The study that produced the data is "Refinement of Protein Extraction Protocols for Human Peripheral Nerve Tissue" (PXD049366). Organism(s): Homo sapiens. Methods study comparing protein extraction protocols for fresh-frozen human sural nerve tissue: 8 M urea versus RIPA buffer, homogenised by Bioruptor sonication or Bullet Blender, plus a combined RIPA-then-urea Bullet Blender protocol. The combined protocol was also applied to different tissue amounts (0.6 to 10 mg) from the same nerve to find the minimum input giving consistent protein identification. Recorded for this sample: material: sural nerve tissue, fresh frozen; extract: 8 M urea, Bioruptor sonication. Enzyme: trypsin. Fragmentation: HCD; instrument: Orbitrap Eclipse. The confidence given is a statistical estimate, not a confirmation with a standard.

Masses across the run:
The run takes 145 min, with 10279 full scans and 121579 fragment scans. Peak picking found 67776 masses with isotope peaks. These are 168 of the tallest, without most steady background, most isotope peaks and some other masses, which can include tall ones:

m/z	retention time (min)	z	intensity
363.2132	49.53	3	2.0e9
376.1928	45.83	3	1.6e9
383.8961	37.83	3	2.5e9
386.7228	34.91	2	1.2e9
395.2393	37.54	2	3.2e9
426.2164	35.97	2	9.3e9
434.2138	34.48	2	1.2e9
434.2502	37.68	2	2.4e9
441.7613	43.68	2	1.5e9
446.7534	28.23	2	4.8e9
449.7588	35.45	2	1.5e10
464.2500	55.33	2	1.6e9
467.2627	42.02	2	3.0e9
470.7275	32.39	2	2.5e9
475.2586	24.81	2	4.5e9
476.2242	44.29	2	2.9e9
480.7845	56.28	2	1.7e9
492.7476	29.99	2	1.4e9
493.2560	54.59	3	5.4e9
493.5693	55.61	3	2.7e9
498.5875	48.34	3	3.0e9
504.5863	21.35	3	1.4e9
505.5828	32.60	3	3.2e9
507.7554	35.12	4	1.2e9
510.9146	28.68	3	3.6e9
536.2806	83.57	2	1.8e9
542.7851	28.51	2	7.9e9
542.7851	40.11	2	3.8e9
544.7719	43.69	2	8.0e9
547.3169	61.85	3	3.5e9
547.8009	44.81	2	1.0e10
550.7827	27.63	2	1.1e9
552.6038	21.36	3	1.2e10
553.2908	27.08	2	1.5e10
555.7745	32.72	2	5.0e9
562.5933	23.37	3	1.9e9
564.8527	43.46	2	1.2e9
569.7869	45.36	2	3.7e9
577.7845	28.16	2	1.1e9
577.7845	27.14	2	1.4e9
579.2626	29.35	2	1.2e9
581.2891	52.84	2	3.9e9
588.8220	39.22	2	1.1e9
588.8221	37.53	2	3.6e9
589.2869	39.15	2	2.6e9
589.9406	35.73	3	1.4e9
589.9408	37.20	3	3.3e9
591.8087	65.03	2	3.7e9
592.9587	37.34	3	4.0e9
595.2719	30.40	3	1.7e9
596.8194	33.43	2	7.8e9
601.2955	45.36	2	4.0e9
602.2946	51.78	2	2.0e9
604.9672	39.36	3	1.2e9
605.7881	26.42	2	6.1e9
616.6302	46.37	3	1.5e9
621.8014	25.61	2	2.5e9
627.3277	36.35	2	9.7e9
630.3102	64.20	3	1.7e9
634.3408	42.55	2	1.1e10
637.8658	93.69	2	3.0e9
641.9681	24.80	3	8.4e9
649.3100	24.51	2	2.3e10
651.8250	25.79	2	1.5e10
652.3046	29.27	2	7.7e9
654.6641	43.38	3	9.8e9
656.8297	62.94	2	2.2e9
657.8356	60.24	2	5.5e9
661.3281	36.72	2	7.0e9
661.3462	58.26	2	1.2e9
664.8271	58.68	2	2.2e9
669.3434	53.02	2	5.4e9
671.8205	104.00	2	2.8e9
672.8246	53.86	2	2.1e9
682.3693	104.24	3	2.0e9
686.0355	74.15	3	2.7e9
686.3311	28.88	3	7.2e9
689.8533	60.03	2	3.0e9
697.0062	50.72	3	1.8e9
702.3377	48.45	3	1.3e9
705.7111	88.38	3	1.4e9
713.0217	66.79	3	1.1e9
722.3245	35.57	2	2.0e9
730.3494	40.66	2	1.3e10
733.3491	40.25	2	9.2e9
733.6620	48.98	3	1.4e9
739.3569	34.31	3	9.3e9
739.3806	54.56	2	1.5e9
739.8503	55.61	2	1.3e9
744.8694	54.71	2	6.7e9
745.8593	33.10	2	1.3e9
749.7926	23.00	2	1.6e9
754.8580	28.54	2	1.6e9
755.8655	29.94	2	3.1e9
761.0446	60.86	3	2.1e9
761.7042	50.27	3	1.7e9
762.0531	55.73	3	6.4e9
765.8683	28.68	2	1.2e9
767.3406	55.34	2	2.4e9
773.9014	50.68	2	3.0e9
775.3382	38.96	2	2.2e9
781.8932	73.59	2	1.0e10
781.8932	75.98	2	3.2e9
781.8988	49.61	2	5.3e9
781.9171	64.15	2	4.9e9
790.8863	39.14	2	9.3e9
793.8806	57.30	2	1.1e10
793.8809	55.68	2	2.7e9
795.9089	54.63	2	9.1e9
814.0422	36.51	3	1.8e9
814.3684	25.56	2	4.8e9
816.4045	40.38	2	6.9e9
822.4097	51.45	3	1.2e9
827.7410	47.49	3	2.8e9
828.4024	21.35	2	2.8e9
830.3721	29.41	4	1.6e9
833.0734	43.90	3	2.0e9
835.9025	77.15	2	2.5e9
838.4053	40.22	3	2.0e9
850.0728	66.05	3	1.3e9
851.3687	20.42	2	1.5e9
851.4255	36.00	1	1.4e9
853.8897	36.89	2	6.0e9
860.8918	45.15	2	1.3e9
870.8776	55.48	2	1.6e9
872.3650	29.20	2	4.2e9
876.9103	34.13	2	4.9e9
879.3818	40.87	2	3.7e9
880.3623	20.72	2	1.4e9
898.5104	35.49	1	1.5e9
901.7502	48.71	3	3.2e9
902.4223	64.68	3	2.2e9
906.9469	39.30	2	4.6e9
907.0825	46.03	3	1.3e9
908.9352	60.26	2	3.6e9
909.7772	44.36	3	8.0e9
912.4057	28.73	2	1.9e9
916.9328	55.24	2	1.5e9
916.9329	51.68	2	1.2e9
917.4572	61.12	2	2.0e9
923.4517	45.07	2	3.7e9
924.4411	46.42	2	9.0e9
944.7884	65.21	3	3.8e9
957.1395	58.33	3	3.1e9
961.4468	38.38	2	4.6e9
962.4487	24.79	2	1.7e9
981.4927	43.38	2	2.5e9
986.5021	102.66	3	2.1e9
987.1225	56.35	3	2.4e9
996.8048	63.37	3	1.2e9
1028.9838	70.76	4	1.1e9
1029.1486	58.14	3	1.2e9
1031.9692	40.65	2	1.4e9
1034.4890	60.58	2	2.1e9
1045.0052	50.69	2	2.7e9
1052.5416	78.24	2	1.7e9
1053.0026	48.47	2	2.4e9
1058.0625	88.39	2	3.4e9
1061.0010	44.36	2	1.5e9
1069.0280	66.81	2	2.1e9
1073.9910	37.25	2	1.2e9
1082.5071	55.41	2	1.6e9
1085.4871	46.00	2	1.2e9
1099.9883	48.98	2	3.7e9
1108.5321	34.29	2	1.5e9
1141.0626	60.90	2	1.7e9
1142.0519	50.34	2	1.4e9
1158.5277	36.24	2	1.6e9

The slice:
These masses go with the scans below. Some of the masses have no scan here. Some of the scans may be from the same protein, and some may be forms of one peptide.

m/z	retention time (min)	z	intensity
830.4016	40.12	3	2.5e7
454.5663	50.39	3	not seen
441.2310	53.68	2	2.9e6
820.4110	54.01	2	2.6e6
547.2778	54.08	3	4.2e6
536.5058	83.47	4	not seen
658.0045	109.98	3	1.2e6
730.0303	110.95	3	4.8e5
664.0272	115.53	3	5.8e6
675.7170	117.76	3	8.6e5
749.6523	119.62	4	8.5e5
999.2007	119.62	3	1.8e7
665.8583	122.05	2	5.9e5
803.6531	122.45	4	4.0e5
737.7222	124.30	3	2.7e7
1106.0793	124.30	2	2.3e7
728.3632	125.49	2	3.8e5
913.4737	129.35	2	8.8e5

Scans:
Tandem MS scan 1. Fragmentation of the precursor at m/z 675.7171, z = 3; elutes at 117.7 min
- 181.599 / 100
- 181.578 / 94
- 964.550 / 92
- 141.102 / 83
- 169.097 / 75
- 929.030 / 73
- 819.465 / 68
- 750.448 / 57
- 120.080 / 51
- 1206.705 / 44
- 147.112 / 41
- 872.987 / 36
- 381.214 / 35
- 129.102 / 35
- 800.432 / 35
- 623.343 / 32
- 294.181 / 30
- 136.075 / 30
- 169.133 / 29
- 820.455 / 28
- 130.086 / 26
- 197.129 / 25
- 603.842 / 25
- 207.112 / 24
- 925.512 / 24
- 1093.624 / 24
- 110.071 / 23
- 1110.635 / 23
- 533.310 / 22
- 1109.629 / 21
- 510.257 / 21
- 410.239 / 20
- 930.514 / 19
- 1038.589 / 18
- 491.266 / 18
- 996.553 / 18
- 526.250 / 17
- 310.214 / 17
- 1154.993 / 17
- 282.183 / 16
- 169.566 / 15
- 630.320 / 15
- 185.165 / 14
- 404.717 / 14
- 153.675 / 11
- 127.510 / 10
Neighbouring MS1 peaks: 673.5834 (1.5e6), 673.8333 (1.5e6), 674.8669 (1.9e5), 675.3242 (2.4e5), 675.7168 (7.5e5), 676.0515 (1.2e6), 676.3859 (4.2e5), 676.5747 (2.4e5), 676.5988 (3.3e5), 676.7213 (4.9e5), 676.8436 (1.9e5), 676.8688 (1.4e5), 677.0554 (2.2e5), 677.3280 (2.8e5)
Assignments: 147.112 [y1 +K], 294.181 [y2 +F], 381.214 [y3 +S], 510.257 [y4 +E], 623.343 [y5 +L], 819.465 [y7 +PV], 410.239 [y7++], 750.448 [y13++], 929.030 [y16++ +LED], 964.550 [y17++ +A], 169.097 [b2 +PA], 282.183 [b3 +L], 526.250 [b5 +ED], 1206.705 [b11], 603.842 [b11++], 129.102 [y1-H2O], 130.086 [y1-NH3], 141.102 [a2], 169.133 [internal-PV-CO], 197.129 [internal-PV], 310.214 [internal-LPV], 120.080 [immonium F]
Call: PALEDLRQGLLPVLESFK, confident, 99%
Source protein: Apolipoprotein A-I (APOA1, P02647)

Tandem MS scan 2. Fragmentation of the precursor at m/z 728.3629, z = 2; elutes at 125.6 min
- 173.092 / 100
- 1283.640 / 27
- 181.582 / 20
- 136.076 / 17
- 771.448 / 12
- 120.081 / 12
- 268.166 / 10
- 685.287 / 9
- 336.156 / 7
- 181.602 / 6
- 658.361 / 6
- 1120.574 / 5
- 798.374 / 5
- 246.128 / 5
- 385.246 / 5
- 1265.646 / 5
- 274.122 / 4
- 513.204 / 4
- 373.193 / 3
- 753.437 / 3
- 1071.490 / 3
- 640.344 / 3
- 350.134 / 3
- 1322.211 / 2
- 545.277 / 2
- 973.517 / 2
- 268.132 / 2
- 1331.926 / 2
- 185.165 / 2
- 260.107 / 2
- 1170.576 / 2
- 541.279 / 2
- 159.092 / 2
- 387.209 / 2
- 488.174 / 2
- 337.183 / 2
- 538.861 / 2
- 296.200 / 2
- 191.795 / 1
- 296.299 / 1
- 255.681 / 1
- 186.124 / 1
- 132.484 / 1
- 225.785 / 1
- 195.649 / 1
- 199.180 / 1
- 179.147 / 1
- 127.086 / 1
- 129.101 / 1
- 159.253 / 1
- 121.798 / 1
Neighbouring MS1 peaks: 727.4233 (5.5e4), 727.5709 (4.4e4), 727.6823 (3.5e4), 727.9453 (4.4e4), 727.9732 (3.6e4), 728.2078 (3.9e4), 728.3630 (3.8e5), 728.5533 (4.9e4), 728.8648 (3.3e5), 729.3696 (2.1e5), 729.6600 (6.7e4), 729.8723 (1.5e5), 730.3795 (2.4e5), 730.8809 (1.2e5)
Assignments: 336.156 [y3 +YPG], 685.287 [y6 +SDF], 798.374 [y7 +I], 1071.490 [y9 +C(cam)L], 173.092 [b2 +AT], 385.246 [b4 +LV], 545.277 [b5 +C(cam)], 658.361 [b6 +L], 771.448 [b7 +I], 973.517 [b9 +SD], 1120.574 [b10 +F], 1283.640 [b11 +Y], 268.166 [b3-H2O], 640.344 [b6-H2O], 753.437 [b7-H2O], 246.128 [internal-C(cam)L-CO], 260.107 [internal-VC(cam)], 274.122 [internal-C(cam)L], 350.134 [internal-SDF], 373.193 [internal-LVC(cam)], 387.209 [internal-C(cam)LI], 513.204 [internal-SDFY], 120.081 [immonium F], 136.076 [immonium Y]
Call: ATLVC(cam)LISDFYPG, confident, 99%
Source protein: Immunoglobulin lambda-1 light chain (P0DOX8) (or a close relative)

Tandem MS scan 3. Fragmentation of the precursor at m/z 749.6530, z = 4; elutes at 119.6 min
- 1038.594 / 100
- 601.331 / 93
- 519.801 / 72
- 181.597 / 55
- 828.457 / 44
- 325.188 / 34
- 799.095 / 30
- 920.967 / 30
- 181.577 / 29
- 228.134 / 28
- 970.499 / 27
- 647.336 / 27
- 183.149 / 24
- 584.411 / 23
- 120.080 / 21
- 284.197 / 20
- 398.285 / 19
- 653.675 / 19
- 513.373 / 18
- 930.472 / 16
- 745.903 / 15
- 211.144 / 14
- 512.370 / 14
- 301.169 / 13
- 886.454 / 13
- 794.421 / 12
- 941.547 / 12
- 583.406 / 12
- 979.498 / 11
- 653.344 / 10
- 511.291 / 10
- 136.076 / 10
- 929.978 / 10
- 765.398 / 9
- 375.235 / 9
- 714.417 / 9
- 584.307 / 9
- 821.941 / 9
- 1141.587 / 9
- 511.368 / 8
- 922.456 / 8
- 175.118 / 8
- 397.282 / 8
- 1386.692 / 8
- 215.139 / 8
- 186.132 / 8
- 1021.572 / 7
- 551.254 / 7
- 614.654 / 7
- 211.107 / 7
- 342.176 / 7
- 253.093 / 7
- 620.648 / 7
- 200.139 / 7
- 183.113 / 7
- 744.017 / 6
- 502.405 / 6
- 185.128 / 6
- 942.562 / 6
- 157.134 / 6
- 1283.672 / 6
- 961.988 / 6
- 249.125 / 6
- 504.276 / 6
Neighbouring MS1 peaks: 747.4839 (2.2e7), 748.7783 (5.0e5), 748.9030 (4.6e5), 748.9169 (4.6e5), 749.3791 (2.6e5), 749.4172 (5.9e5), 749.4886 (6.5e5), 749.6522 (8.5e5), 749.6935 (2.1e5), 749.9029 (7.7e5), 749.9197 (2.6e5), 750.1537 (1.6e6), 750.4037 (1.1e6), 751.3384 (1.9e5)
Assignments: 175.118 [y1 +R], 375.235 [y3 +SL], 504.276 [y4 +E], 601.331 [y5 +P], 301.169 [y5++], 714.417 [y6 +L], 828.457 [y7 +N], 941.547 [y8 +L], 1038.594 [y9 +P], 519.801 [y9++], 228.134 [b2 +LN], 342.176 [b3 +N], 765.398 [b13++], 821.941 [b14++ +L], 886.454 [b15++ +E], 929.978 [b16++ +S], 979.498 [b17++ +V], 1141.587 [b20++ +PLN], 584.307 [y5-NH3], 1021.572 [y9-NH3], 511.291 [y9-NH3++], 211.107 [b2-NH3], 920.967 [b16-H2O++], 970.499 [b17-H2O++], 200.139 [a2], 157.134 [internal-AL-CO], 183.149 [internal-PL-CO], 185.128 [internal-AL], 211.144 [internal-PL], 215.139 [internal-LT], 249.125 [internal-TF], 253.093 [internal-DH], 325.188 [internal-PLN], 120.080 [immonium F], 136.076 [immonium Y], 930.472 [b16++ isotope]
Call: LNNLTFLYLDHNALESVPLNLPESLR, confident, 99%
Source protein: Mimecan (OGN, P20774)

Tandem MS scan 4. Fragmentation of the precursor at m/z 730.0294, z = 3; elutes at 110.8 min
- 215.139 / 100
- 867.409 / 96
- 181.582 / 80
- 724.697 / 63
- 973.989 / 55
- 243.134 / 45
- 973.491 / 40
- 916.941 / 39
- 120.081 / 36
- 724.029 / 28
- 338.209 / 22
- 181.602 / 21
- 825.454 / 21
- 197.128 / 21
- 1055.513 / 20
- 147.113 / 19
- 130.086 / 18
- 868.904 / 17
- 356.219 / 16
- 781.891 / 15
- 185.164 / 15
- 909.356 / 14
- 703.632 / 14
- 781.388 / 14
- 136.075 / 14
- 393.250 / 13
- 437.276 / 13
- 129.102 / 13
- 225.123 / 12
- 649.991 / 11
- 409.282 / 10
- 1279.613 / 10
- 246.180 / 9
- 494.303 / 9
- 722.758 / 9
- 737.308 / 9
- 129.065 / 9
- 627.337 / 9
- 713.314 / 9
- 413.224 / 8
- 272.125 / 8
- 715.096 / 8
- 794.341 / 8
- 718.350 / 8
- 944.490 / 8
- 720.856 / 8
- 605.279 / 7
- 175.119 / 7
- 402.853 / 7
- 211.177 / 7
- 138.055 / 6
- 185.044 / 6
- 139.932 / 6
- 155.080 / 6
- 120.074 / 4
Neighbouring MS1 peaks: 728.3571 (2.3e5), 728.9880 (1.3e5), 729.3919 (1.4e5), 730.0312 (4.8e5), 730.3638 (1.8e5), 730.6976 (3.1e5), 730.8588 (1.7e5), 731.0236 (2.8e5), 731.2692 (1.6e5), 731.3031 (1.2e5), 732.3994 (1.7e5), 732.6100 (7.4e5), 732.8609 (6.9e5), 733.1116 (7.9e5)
Assignments: -
Call: unidentified

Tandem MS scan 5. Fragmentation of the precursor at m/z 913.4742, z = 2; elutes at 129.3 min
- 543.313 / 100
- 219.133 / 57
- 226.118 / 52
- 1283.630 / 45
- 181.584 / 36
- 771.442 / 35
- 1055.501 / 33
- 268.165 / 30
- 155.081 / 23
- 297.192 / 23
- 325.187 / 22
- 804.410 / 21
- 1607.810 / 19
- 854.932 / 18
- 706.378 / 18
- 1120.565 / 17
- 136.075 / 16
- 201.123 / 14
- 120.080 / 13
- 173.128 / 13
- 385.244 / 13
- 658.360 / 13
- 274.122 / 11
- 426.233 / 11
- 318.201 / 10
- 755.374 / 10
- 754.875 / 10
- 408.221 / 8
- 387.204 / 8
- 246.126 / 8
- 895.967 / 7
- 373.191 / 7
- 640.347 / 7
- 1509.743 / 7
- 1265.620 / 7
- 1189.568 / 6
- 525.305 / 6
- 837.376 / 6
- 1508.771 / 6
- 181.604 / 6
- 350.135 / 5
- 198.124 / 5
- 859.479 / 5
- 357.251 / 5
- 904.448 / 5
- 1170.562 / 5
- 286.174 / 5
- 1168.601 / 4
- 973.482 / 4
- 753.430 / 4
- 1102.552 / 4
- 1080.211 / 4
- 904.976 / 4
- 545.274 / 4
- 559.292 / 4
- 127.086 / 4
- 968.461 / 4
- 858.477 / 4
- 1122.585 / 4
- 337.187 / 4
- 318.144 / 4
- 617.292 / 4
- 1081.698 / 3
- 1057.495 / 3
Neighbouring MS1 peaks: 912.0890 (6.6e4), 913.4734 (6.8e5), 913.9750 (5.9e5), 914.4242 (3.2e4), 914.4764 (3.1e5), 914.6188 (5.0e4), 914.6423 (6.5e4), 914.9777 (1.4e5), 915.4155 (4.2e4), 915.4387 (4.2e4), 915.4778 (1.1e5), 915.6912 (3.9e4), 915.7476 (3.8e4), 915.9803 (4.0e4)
Compared with scan 2, the neutral mass is about 370.22 Da heavier. The peaks in common include scan 2's b4, b5, b6, b7, b10 and b11. Moved by the same mass: scan 2's y3 to 706.378 (y7 here), y6 to 1055.501 (y10 here).
Assignments: 219.133 [y2 +TV], 318.201 [y3 +V], 543.313 [y6 +PGA], 706.378 [y7 +Y], 968.461 [y9 +DF], 1055.501 [y10 +S], 286.174 [b3 +ATL], 385.244 [b4 +V], 545.274 [b5 +C(cam)], 658.360 [b6 +L], 771.442 [b7 +I], 858.477 [b8 +S], 1120.565 [b10 +DF], 1283.630 [b11 +Y], 1607.810 [b15], 201.123 [y2-H2O], 525.305 [y6-H2O], 155.081 [b2-H2O], 268.165 [b3-H2O], 640.347 [b6-H2O], 753.430 [b7-H2O], 1102.552 [b10-H2O], 1265.620 [b11-H2O], 357.251 [a4], 226.118 [internal-PGA], 246.126 [internal-C(cam)L-CO], 274.122 [internal-C(cam)L], 318.144 [internal-YPG], 325.187 [internal-PGAV], 350.135 [internal-SDF], 373.191 [internal-LVC(cam)], 387.204 [internal-C(cam)LI], 426.233 [internal-PGAVT], 120.080 [immonium F], 136.075 [immonium Y]
Call: ATLVC(cam)LISDFYPGAVTV, confident, 99%
Source protein: Immunoglobulin lambda-1 light chain (P0DOX8) (or a close relative)

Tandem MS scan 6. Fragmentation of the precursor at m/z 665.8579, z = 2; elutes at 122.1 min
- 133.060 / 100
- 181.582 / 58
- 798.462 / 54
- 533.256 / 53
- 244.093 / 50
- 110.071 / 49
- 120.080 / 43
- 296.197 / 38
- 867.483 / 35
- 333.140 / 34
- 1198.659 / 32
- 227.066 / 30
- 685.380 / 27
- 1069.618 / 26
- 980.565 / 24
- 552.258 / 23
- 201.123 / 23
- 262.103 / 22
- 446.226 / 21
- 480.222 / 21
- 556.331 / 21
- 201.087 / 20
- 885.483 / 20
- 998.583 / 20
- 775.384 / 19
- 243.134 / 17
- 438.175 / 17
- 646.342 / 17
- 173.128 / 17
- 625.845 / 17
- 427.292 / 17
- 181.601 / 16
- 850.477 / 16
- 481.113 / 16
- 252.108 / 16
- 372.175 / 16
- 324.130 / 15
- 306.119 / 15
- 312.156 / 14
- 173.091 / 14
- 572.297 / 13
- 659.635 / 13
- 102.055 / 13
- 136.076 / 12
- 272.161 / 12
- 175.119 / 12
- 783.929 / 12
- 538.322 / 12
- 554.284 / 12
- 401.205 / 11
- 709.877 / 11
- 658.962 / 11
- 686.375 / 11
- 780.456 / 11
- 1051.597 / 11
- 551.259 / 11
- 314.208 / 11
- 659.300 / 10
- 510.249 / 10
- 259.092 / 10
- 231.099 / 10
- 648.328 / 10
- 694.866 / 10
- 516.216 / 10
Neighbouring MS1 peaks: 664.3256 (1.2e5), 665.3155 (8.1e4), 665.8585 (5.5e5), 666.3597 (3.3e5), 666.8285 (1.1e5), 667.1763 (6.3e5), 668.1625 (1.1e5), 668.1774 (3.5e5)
Assignments: 133.060 [y1 +N], 262.103 [y2 +E], 333.140 [y3 +A], 446.226 [y4 +L], 533.256 [y5 +S], 646.342 [y6 +L], 775.384 [y7 +E], 201.123 [b2 +LS], 314.208 [b3 +L], 427.292 [b4 +L], 556.331 [b5 +E], 685.380 [b6 +E], 798.462 [b7 +L], 998.583 [b9 +SL], 1069.618 [b10 +A], 1198.659 [b11 +E], 244.093 [y2-H2O], 296.197 [b3-H2O], 538.322 [b5-H2O], 780.456 [b7-H2O], 867.483 [b8-H2O], 980.565 [b9-H2O], 1051.597 [b10-H2O], 173.128 [a2], 173.091 [internal-AE-CO], 201.087 [internal-AE], 231.099 [internal-EE-CO], 243.134 [internal-LE], 259.092 [internal-EE], 272.161 [internal-SLA], 372.175 [internal-LEE], 401.205 [internal-SLAE], 102.055 [immonium E]
Call: LSLLEELSLAEN, confident, 99%
Source protein: Mimecan (OGN, P20774)

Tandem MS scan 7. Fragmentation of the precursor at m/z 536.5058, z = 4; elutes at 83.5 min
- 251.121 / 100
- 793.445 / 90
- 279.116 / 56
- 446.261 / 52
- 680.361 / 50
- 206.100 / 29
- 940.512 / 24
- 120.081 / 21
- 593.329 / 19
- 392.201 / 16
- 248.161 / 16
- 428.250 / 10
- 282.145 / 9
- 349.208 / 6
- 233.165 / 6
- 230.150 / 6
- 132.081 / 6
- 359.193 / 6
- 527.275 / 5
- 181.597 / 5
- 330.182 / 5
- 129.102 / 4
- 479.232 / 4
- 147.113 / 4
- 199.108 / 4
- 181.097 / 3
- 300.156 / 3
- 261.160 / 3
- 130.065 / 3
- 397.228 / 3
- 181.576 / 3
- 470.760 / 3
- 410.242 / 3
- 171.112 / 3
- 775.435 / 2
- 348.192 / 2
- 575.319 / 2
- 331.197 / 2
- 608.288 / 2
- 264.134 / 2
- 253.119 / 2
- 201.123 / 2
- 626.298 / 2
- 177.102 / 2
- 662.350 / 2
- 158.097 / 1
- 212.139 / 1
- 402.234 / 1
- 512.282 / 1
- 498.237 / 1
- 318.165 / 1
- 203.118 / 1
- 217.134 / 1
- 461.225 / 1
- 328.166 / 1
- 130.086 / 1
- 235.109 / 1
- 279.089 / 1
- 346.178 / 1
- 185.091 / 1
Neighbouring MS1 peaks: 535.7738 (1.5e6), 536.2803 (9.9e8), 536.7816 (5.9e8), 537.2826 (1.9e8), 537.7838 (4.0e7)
Assignments: 147.113 [y1 +K], 680.361 [y5], 793.445 [y6 +L], 397.228 [y6++], 940.512 [y7 +F], 470.760 [y7++], 129.102 [y1-H2O], 130.086 [y1-NH3], 120.081 [immonium F]
Call: C(cam)AVLYC(cam)FQC(cam)FLYKNQK selected as M+1, leaning, 65%
Source protein: General vesicular transport factor p115 (USO1, O60763), if the peptide is right

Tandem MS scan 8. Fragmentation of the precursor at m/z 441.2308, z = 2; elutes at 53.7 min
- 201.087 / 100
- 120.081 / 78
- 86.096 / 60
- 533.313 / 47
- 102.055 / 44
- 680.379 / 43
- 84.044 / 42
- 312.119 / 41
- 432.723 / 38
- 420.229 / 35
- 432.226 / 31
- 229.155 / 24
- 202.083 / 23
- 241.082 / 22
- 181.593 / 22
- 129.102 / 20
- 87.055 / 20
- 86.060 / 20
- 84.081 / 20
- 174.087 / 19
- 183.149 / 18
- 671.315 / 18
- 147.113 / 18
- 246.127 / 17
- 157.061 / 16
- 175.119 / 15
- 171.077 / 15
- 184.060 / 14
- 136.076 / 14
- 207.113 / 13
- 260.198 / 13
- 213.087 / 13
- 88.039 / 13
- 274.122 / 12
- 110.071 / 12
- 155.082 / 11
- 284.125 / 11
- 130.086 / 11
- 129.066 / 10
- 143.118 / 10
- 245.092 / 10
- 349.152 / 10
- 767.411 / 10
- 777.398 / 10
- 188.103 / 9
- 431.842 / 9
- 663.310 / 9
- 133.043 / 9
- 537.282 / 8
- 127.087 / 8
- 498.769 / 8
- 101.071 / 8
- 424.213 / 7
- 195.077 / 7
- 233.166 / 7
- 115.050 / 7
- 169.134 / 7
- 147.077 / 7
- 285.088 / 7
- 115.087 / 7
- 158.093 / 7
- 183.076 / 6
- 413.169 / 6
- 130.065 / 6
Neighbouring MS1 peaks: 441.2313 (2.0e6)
Assignments: 147.113 [y1 +K], 260.198 [y2 +L], 420.229 [y3 +C(cam)], 533.313 [y4 +I], 680.379 [y5 +F], 767.411 [y6 +S], 202.083 [b2 +NS], 349.152 [b3 +F], 129.102 [y1-H2O], 130.086 [y1-NH3], 87.055 [a1], 174.087 [a2], 432.226 [parent-H2O++], 432.723 [parent-NH3++], 84.081 [immonium K-NH3], 86.096 [immonium L/I], 120.081 [immonium F], 133.043 [immonium C(cam)]
Call: NSFIC(cam)LK, confident, 99%
Source protein: Mimecan (OGN, P20774)

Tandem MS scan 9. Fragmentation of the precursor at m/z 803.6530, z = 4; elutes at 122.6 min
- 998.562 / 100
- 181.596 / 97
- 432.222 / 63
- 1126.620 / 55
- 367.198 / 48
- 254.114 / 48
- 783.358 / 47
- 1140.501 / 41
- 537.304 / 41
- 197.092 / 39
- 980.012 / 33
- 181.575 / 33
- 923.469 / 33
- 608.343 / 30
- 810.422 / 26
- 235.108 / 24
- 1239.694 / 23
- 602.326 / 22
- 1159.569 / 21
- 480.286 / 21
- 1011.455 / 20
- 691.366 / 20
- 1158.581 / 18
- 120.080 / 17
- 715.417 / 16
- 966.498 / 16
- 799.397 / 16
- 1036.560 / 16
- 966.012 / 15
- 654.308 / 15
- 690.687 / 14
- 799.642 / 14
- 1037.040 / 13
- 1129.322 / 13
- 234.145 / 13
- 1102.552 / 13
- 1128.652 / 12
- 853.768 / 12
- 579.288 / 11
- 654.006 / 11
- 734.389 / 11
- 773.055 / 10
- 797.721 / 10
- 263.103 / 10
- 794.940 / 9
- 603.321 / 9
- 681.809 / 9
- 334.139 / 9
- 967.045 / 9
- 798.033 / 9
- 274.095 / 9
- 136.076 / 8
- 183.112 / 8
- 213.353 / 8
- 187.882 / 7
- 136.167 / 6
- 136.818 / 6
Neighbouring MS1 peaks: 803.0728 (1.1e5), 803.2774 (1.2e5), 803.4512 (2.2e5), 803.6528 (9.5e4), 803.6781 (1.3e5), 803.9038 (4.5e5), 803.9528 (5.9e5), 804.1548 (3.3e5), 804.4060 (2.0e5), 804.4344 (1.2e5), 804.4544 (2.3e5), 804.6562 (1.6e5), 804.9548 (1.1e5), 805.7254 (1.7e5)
Assignments: 234.145 [y2 +SK], 654.308 [y6], 783.358 [y7 +E], 1011.455 [y9 +DI], 1140.501 [y10 +E], 263.103 [b2 +DF], 334.139 [b3 +A], 923.469 [b16++], 980.012 [b17++ +L], 1036.560 [b18++ +I], 691.366 [b18+++], 734.389 [b19+++ +E], 1158.581 [b20++ +D], 810.422 [b21+++ +I], 235.108 [a2], 799.397 [parent-NH3++++], 120.080 [immonium F], 799.642 [parent-NH3++++ isotope]
Call: DFADIPNLRRLDFTGNLIEDIEDGTFSK, fairly confident, 90%
Source protein: Mimecan (OGN, P20774)

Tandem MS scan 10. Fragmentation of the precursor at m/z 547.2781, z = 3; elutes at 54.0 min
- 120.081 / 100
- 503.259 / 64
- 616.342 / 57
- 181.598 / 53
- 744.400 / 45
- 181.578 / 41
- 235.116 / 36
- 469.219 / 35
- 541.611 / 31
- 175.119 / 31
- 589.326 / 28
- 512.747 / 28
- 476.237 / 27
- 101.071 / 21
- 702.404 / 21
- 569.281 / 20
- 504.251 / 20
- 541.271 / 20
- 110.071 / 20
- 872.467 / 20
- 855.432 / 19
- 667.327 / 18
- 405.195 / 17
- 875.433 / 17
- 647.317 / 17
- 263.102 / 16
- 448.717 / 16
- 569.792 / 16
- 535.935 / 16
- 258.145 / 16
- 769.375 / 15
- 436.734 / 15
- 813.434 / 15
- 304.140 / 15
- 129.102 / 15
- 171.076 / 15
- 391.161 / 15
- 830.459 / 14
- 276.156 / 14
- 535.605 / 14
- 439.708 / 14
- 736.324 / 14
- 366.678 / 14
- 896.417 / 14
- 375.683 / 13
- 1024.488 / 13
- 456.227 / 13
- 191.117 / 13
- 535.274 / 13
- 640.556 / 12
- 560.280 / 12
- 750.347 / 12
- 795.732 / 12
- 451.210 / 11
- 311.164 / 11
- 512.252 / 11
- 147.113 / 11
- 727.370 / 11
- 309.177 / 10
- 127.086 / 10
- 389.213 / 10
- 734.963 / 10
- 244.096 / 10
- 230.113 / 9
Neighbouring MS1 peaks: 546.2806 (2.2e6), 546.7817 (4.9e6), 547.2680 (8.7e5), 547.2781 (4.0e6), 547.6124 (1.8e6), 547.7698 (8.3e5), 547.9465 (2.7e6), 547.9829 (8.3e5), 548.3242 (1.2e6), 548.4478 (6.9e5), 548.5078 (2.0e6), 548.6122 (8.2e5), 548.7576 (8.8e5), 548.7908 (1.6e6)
Assignments: 175.119 [y1 +R], 389.213 [y3 +VD], 503.259 [y4 +N], 616.342 [y5 +L], 744.400 [y6 +Q], 872.467 [y7 +Q], 436.734 [y7++], 235.116 [b2 +HP], 469.219 [b4 +SF], 667.327 [b6 +PT], 896.417 [b8 +TQ], 448.717 [b8++], 1024.488 [b9 +Q], 512.747 [b9++], 569.281 [b10++ +L], 727.370 [y6-NH3], 855.432 [y7-NH3], 304.140 [b3-H2O], 451.210 [b4-H2O], 750.347 [b7-H2O], 375.683 [b7-H2O++], 439.708 [b8-H2O++], 560.280 [b10-H2O++], 541.271 [parent-H2O+++], 541.611 [parent-NH3+++], 230.113 [internal-TQ], 101.071 [immonium Q], 110.071 [immonium H], 120.081 [immonium F]
Call: HPSFPTTQQLNVDR, confident, 99%
Source protein: Nidogen-2 (NID2, Q14112)
Probable second peptide in the scan: FDQLLAEEK/2 at m/z 546.78, with 147.113 [y1], 263.102 [b2], 276.156 [y2], 391.161 [b3], 405.195 [y3], 476.237 [y4], 702.404 [y6], 830.459 [y7]

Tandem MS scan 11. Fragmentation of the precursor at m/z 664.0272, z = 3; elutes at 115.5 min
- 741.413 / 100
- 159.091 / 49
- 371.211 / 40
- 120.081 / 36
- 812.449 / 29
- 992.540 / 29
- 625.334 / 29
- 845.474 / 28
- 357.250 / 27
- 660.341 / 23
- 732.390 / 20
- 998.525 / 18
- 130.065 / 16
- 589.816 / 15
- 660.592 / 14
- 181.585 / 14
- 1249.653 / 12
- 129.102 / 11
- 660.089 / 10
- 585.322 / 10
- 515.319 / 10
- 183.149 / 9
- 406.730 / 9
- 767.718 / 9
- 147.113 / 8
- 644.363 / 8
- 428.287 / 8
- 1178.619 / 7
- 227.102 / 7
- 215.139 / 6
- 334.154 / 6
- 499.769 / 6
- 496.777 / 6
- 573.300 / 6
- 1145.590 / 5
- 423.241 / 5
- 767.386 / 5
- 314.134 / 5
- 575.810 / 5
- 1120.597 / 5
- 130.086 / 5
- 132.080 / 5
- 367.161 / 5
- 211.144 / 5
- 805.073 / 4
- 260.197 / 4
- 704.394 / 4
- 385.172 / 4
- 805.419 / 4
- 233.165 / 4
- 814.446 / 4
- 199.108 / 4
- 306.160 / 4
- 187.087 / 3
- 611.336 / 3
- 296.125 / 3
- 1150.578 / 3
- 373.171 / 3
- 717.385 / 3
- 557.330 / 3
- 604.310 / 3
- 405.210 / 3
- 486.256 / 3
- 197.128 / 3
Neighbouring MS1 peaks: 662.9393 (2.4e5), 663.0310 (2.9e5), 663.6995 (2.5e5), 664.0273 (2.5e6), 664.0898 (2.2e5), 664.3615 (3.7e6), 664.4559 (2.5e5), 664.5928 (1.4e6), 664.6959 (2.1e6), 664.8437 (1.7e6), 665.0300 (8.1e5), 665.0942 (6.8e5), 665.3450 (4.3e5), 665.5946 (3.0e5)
Assignments: 147.113 [y1 +K], 260.197 [y2 +L], 357.250 [y3 +P], 428.287 [y4 +A], 515.319 [y5 +S], 644.363 [y6 +E], 741.413 [y7 +P], 371.211 [y7++], 812.449 [y8 +A], 406.730 [y8++], 998.525 [y9 +W], 499.769 [y9++], 1145.590 [y10 +F], 573.300 [y10++], 373.171 [b3 +KED], 187.087 [b3++], 486.256 [b4 +L], 585.322 [b5 +V], 732.390 [b6 +F], 845.474 [b7 +I], 423.241 [b7++], 992.540 [b8 +F], 496.777 [b8++], 1178.619 [b9 +W], 589.816 [b9++], 1249.653 [b10 +A], 625.334 [b10++], 129.102 [y1-H2O], 130.086 [y1-NH3], 557.330 [a5], 704.394 [a6], 183.149 [internal-PL-CO], 199.108 [internal-PE-CO], 211.144 [internal-PL], 227.102 [internal-PE], 296.125 [internal-PES-H2O], 306.160 [internal-FW-CO], 314.134 [internal-PES], 334.154 [internal-FW], 385.172 [internal-APES], 120.081 [immonium F], 159.091 [immonium W]
Call: KEDLVFIFWAPESAPLK, confident, 99%
Source protein: Cofilin-1 (CFL1, P23528) (or a close relative)

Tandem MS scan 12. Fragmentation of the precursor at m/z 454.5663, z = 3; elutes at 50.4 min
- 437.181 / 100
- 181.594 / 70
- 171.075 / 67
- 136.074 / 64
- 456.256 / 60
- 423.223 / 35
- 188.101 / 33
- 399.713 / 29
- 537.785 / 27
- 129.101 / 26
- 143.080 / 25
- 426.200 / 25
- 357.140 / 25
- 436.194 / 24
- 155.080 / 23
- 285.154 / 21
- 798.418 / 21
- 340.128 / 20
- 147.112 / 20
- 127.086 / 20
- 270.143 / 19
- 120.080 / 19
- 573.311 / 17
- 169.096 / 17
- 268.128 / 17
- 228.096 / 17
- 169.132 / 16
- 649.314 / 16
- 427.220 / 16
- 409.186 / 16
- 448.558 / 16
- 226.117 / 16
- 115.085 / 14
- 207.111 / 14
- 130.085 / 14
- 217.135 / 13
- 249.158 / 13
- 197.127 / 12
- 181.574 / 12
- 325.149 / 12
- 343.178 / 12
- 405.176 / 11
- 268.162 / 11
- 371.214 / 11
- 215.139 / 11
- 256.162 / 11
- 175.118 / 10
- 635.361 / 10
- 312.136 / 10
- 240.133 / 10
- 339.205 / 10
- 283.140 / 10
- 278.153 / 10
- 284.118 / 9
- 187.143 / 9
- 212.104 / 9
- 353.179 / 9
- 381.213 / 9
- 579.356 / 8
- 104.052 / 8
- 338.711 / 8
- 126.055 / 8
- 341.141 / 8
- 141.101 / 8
Assignments: 147.112 [y1 +K], 635.361 [y5], 798.418 [y6 +Y], 399.713 [y6++], 456.256 [y7++ +L], 537.785 [y8++ +Y], 573.311 [y9++ +A], 129.101 [y1-H2O], 130.085 [y1-NH3], 448.558 [parent-H2O+++], 120.080 [immonium F], 136.074 [immonium Y]
Call: ESAYLYARFNK, confident, 99%
Source protein: Mimecan (OGN, P20774)

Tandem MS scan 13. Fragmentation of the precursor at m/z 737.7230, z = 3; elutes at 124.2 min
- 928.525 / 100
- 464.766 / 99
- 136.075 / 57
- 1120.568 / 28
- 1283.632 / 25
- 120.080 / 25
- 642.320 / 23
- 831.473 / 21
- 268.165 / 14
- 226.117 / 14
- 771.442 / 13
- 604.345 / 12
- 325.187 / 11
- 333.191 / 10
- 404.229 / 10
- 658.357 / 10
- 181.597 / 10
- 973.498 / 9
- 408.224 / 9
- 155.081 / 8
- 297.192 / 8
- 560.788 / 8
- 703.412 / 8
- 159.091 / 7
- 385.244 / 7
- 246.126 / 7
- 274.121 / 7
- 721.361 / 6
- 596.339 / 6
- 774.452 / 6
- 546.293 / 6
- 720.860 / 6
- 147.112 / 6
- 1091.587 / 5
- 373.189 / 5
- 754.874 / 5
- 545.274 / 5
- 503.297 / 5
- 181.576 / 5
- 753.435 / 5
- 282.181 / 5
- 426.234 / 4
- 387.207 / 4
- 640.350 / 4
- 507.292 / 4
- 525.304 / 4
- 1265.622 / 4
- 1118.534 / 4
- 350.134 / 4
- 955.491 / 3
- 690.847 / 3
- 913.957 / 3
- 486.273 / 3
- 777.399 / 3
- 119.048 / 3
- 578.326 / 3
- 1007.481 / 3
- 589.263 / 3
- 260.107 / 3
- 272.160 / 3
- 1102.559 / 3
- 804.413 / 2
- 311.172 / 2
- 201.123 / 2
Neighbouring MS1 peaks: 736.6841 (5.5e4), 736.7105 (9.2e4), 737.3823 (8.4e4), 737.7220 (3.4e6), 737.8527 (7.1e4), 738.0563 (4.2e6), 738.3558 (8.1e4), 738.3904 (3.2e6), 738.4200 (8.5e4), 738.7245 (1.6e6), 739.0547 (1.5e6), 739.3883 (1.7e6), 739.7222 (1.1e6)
Compared with scan 5, the neutral mass is about 385.21 Da heavier. The peaks in common include that scan's b4, b5, b6, b7, b10 and b11. Shifted by that mass: that scan's y2 to 604.345 (y5 here), y3 to 703.412 (y6 here), y6 to 928.525 (y9 here), y7 to 1091.587 (y10 here).
Assignments: 147.112 [y1 +K], 333.191 [y2 +W], 404.229 [y3 +A], 503.297 [y4 +V], 604.345 [y5 +T], 703.412 [y6 +V], 774.452 [y7 +A], 831.473 [y8 +G], 928.525 [y9 +P], 464.766 [y9++], 1091.587 [y10 +Y], 546.293 [y10++], 720.860 [y13++ +SDF], 777.399 [y14++ +I], 913.957 [y16++ +C(cam)L], 385.244 [b4], 545.274 [b5 +C(cam)], 658.357 [b6 +L], 771.442 [b7 +I], 973.498 [b9 +SD], 1120.568 [b10 +F], 1283.632 [b11 +Y], 486.273 [y4-NH3], 155.081 [b2-H2O], 268.165 [b3-H2O], 640.350 [b6-H2O], 753.435 [b7-H2O], 955.491 [b9-H2O], 1102.559 [b10-H2O], 1265.622 [b11-H2O], 201.123 [internal-IS], 226.117 [internal-PGA], 246.126 [internal-C(cam)L-CO], 260.107 [internal-VC(cam)], 272.160 [internal-AVT], 274.121 [internal-C(cam)L], 325.187 [internal-PGAV], 350.134 [internal-SDF], 373.189 [internal-LVC(cam)], 387.207 [internal-C(cam)LI], 426.234 [internal-PGAVT], 525.304 [internal-PGAVTV], 120.080 [immonium F], 136.075 [immonium Y], 159.091 [immonium W], 721.361 [y13++ isotope]
Call: ATLVC(cam)LISDFYPGAVTVAWK, confident, 99%
Source protein: Immunoglobulin lambda-1 light chain (P0DOX8) (or a close relative)

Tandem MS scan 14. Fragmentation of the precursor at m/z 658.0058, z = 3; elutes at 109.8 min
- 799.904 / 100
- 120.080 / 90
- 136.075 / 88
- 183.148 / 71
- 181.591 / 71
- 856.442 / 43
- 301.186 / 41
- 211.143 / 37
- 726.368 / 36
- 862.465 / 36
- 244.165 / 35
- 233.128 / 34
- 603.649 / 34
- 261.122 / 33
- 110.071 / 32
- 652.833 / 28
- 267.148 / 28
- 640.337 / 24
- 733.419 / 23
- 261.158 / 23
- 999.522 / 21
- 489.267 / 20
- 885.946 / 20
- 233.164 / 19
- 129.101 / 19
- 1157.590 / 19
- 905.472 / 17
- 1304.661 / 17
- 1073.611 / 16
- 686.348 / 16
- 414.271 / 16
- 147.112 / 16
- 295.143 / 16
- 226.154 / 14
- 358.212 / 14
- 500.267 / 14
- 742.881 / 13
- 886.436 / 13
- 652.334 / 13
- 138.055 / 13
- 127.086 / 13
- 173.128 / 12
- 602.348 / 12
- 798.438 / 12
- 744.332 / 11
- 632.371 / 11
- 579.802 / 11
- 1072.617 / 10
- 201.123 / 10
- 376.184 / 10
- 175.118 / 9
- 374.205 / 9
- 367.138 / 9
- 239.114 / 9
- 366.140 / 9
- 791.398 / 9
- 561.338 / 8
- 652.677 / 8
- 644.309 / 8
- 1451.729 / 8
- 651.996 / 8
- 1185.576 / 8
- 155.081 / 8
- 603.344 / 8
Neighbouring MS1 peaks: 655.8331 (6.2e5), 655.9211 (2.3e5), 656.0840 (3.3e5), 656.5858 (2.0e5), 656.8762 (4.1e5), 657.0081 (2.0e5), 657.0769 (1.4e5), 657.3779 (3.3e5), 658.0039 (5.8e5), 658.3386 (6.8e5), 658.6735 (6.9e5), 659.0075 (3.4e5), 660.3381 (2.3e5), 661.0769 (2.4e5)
Assignments: 147.112 [y1 +K], 244.165 [y2 +P], 301.186 [y3 +G], 414.271 [y4 +L], 561.338 [y5 +F], 632.371 [y6 +A], 733.419 [y7 +T], 862.465 [y8 +E], 999.522 [y9 +H], 500.267 [y9++], 1157.590 [y11 +GT], 1304.661 [y12 +F], 652.833 [y12++], 1451.729 [y13 +F], 726.368 [y13++], 799.904 [y14++ +F], 856.442 [y15++ +I], 603.649 [y16+++ +P], 261.122 [b2 +YP], 374.205 [b3 +I], 129.101 [y1-H2O], 226.154 [y2-H2O], 358.212 [y7-H2O++], 233.128 [a2], 651.996 [parent-H2O+++], 652.334 [parent-NH3+++], 127.086 [internal-GP-CO], 155.081 [internal-GP], 183.148 [internal-PI-CO], 211.143 [internal-PI], 233.164 [internal-IF-CO], 239.114 [internal-TH], 261.158 [internal-IF], 267.148 [internal-FF-CO], 295.143 [internal-FF], 110.071 [immonium H], 120.080 [immonium F], 136.075 [immonium Y]
Call: YPIFFFGTHETAFLGPK, confident, 99%
Source protein: Hepatoma-derived growth factor-related protein 3 (HDGFL3, Q9Y3E1) (or a close relative)
Probable second peptide in the scan: KIEDLGAAMEEALILDNK/3 at m/z 658.35, with 376.184 [y3], 489.267 [y4], 602.348 [y5], 798.438 [b8]

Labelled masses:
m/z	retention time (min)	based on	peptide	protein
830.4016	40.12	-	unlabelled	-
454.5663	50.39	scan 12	ESAYLYARFNK	OGN
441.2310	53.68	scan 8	NSFIC(cam)LK	OGN
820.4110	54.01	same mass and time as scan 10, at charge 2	HPSFPTTQQLNVDR	NID2
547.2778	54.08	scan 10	HPSFPTTQQLNVDR	NID2
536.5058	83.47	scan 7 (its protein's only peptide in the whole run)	C(cam)AVLYC(cam)FQC(cam)FLYKNQK selected as M+1 (uncertain)	USO1, if the peptide is right (rests on one peptide)
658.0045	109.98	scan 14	YPIFFFGTHETAFLGPK	HDGFL3 (or a close relative)
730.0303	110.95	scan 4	unlabelled	-
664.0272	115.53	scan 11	KEDLVFIFWAPESAPLK	CFL1 (or a close relative)
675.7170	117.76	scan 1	PALEDLRQGLLPVLESFK	APOA1
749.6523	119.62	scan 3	LNNLTFLYLDHNALESVPLNLPESLR	OGN
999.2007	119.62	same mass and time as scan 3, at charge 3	LNNLTFLYLDHNALESVPLNLPESLR	OGN
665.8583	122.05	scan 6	LSLLEELSLAEN	OGN
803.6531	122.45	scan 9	DFADIPNLRRLDFTGNLIEDIEDGTFSK	OGN
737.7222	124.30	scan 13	ATLVC(cam)LISDFYPGAVTVAWK	Immunoglobulin lambda-1 light chain (P0DOX8) (or a close relative)
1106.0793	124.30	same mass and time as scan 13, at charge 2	ATLVC(cam)LISDFYPGAVTVAWK	Immunoglobulin lambda-1 light chain (P0DOX8) (or a close relative)
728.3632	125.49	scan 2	ATLVC(cam)LISDFYPG	Immunoglobulin lambda-1 light chain (P0DOX8) (or a close relative)
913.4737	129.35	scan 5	ATLVC(cam)LISDFYPGAVTV	Immunoglobulin lambda-1 light chain (P0DOX8) (or a close relative)

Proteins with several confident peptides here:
- Scans 2, 5 and 13: 3 peptides of Immunoglobulin lambda-1 light chain (P0DOX8). These scans cover residues 134-153 of its 216 residues. Each could also come from a close relative.
- Scans 3, 6, 8, 9 and 12: 5 peptides of Mimecan (OGN, P20774). These scans cover residues 120-130, 138-177, 212-237 and 284-290 of its 298 residues.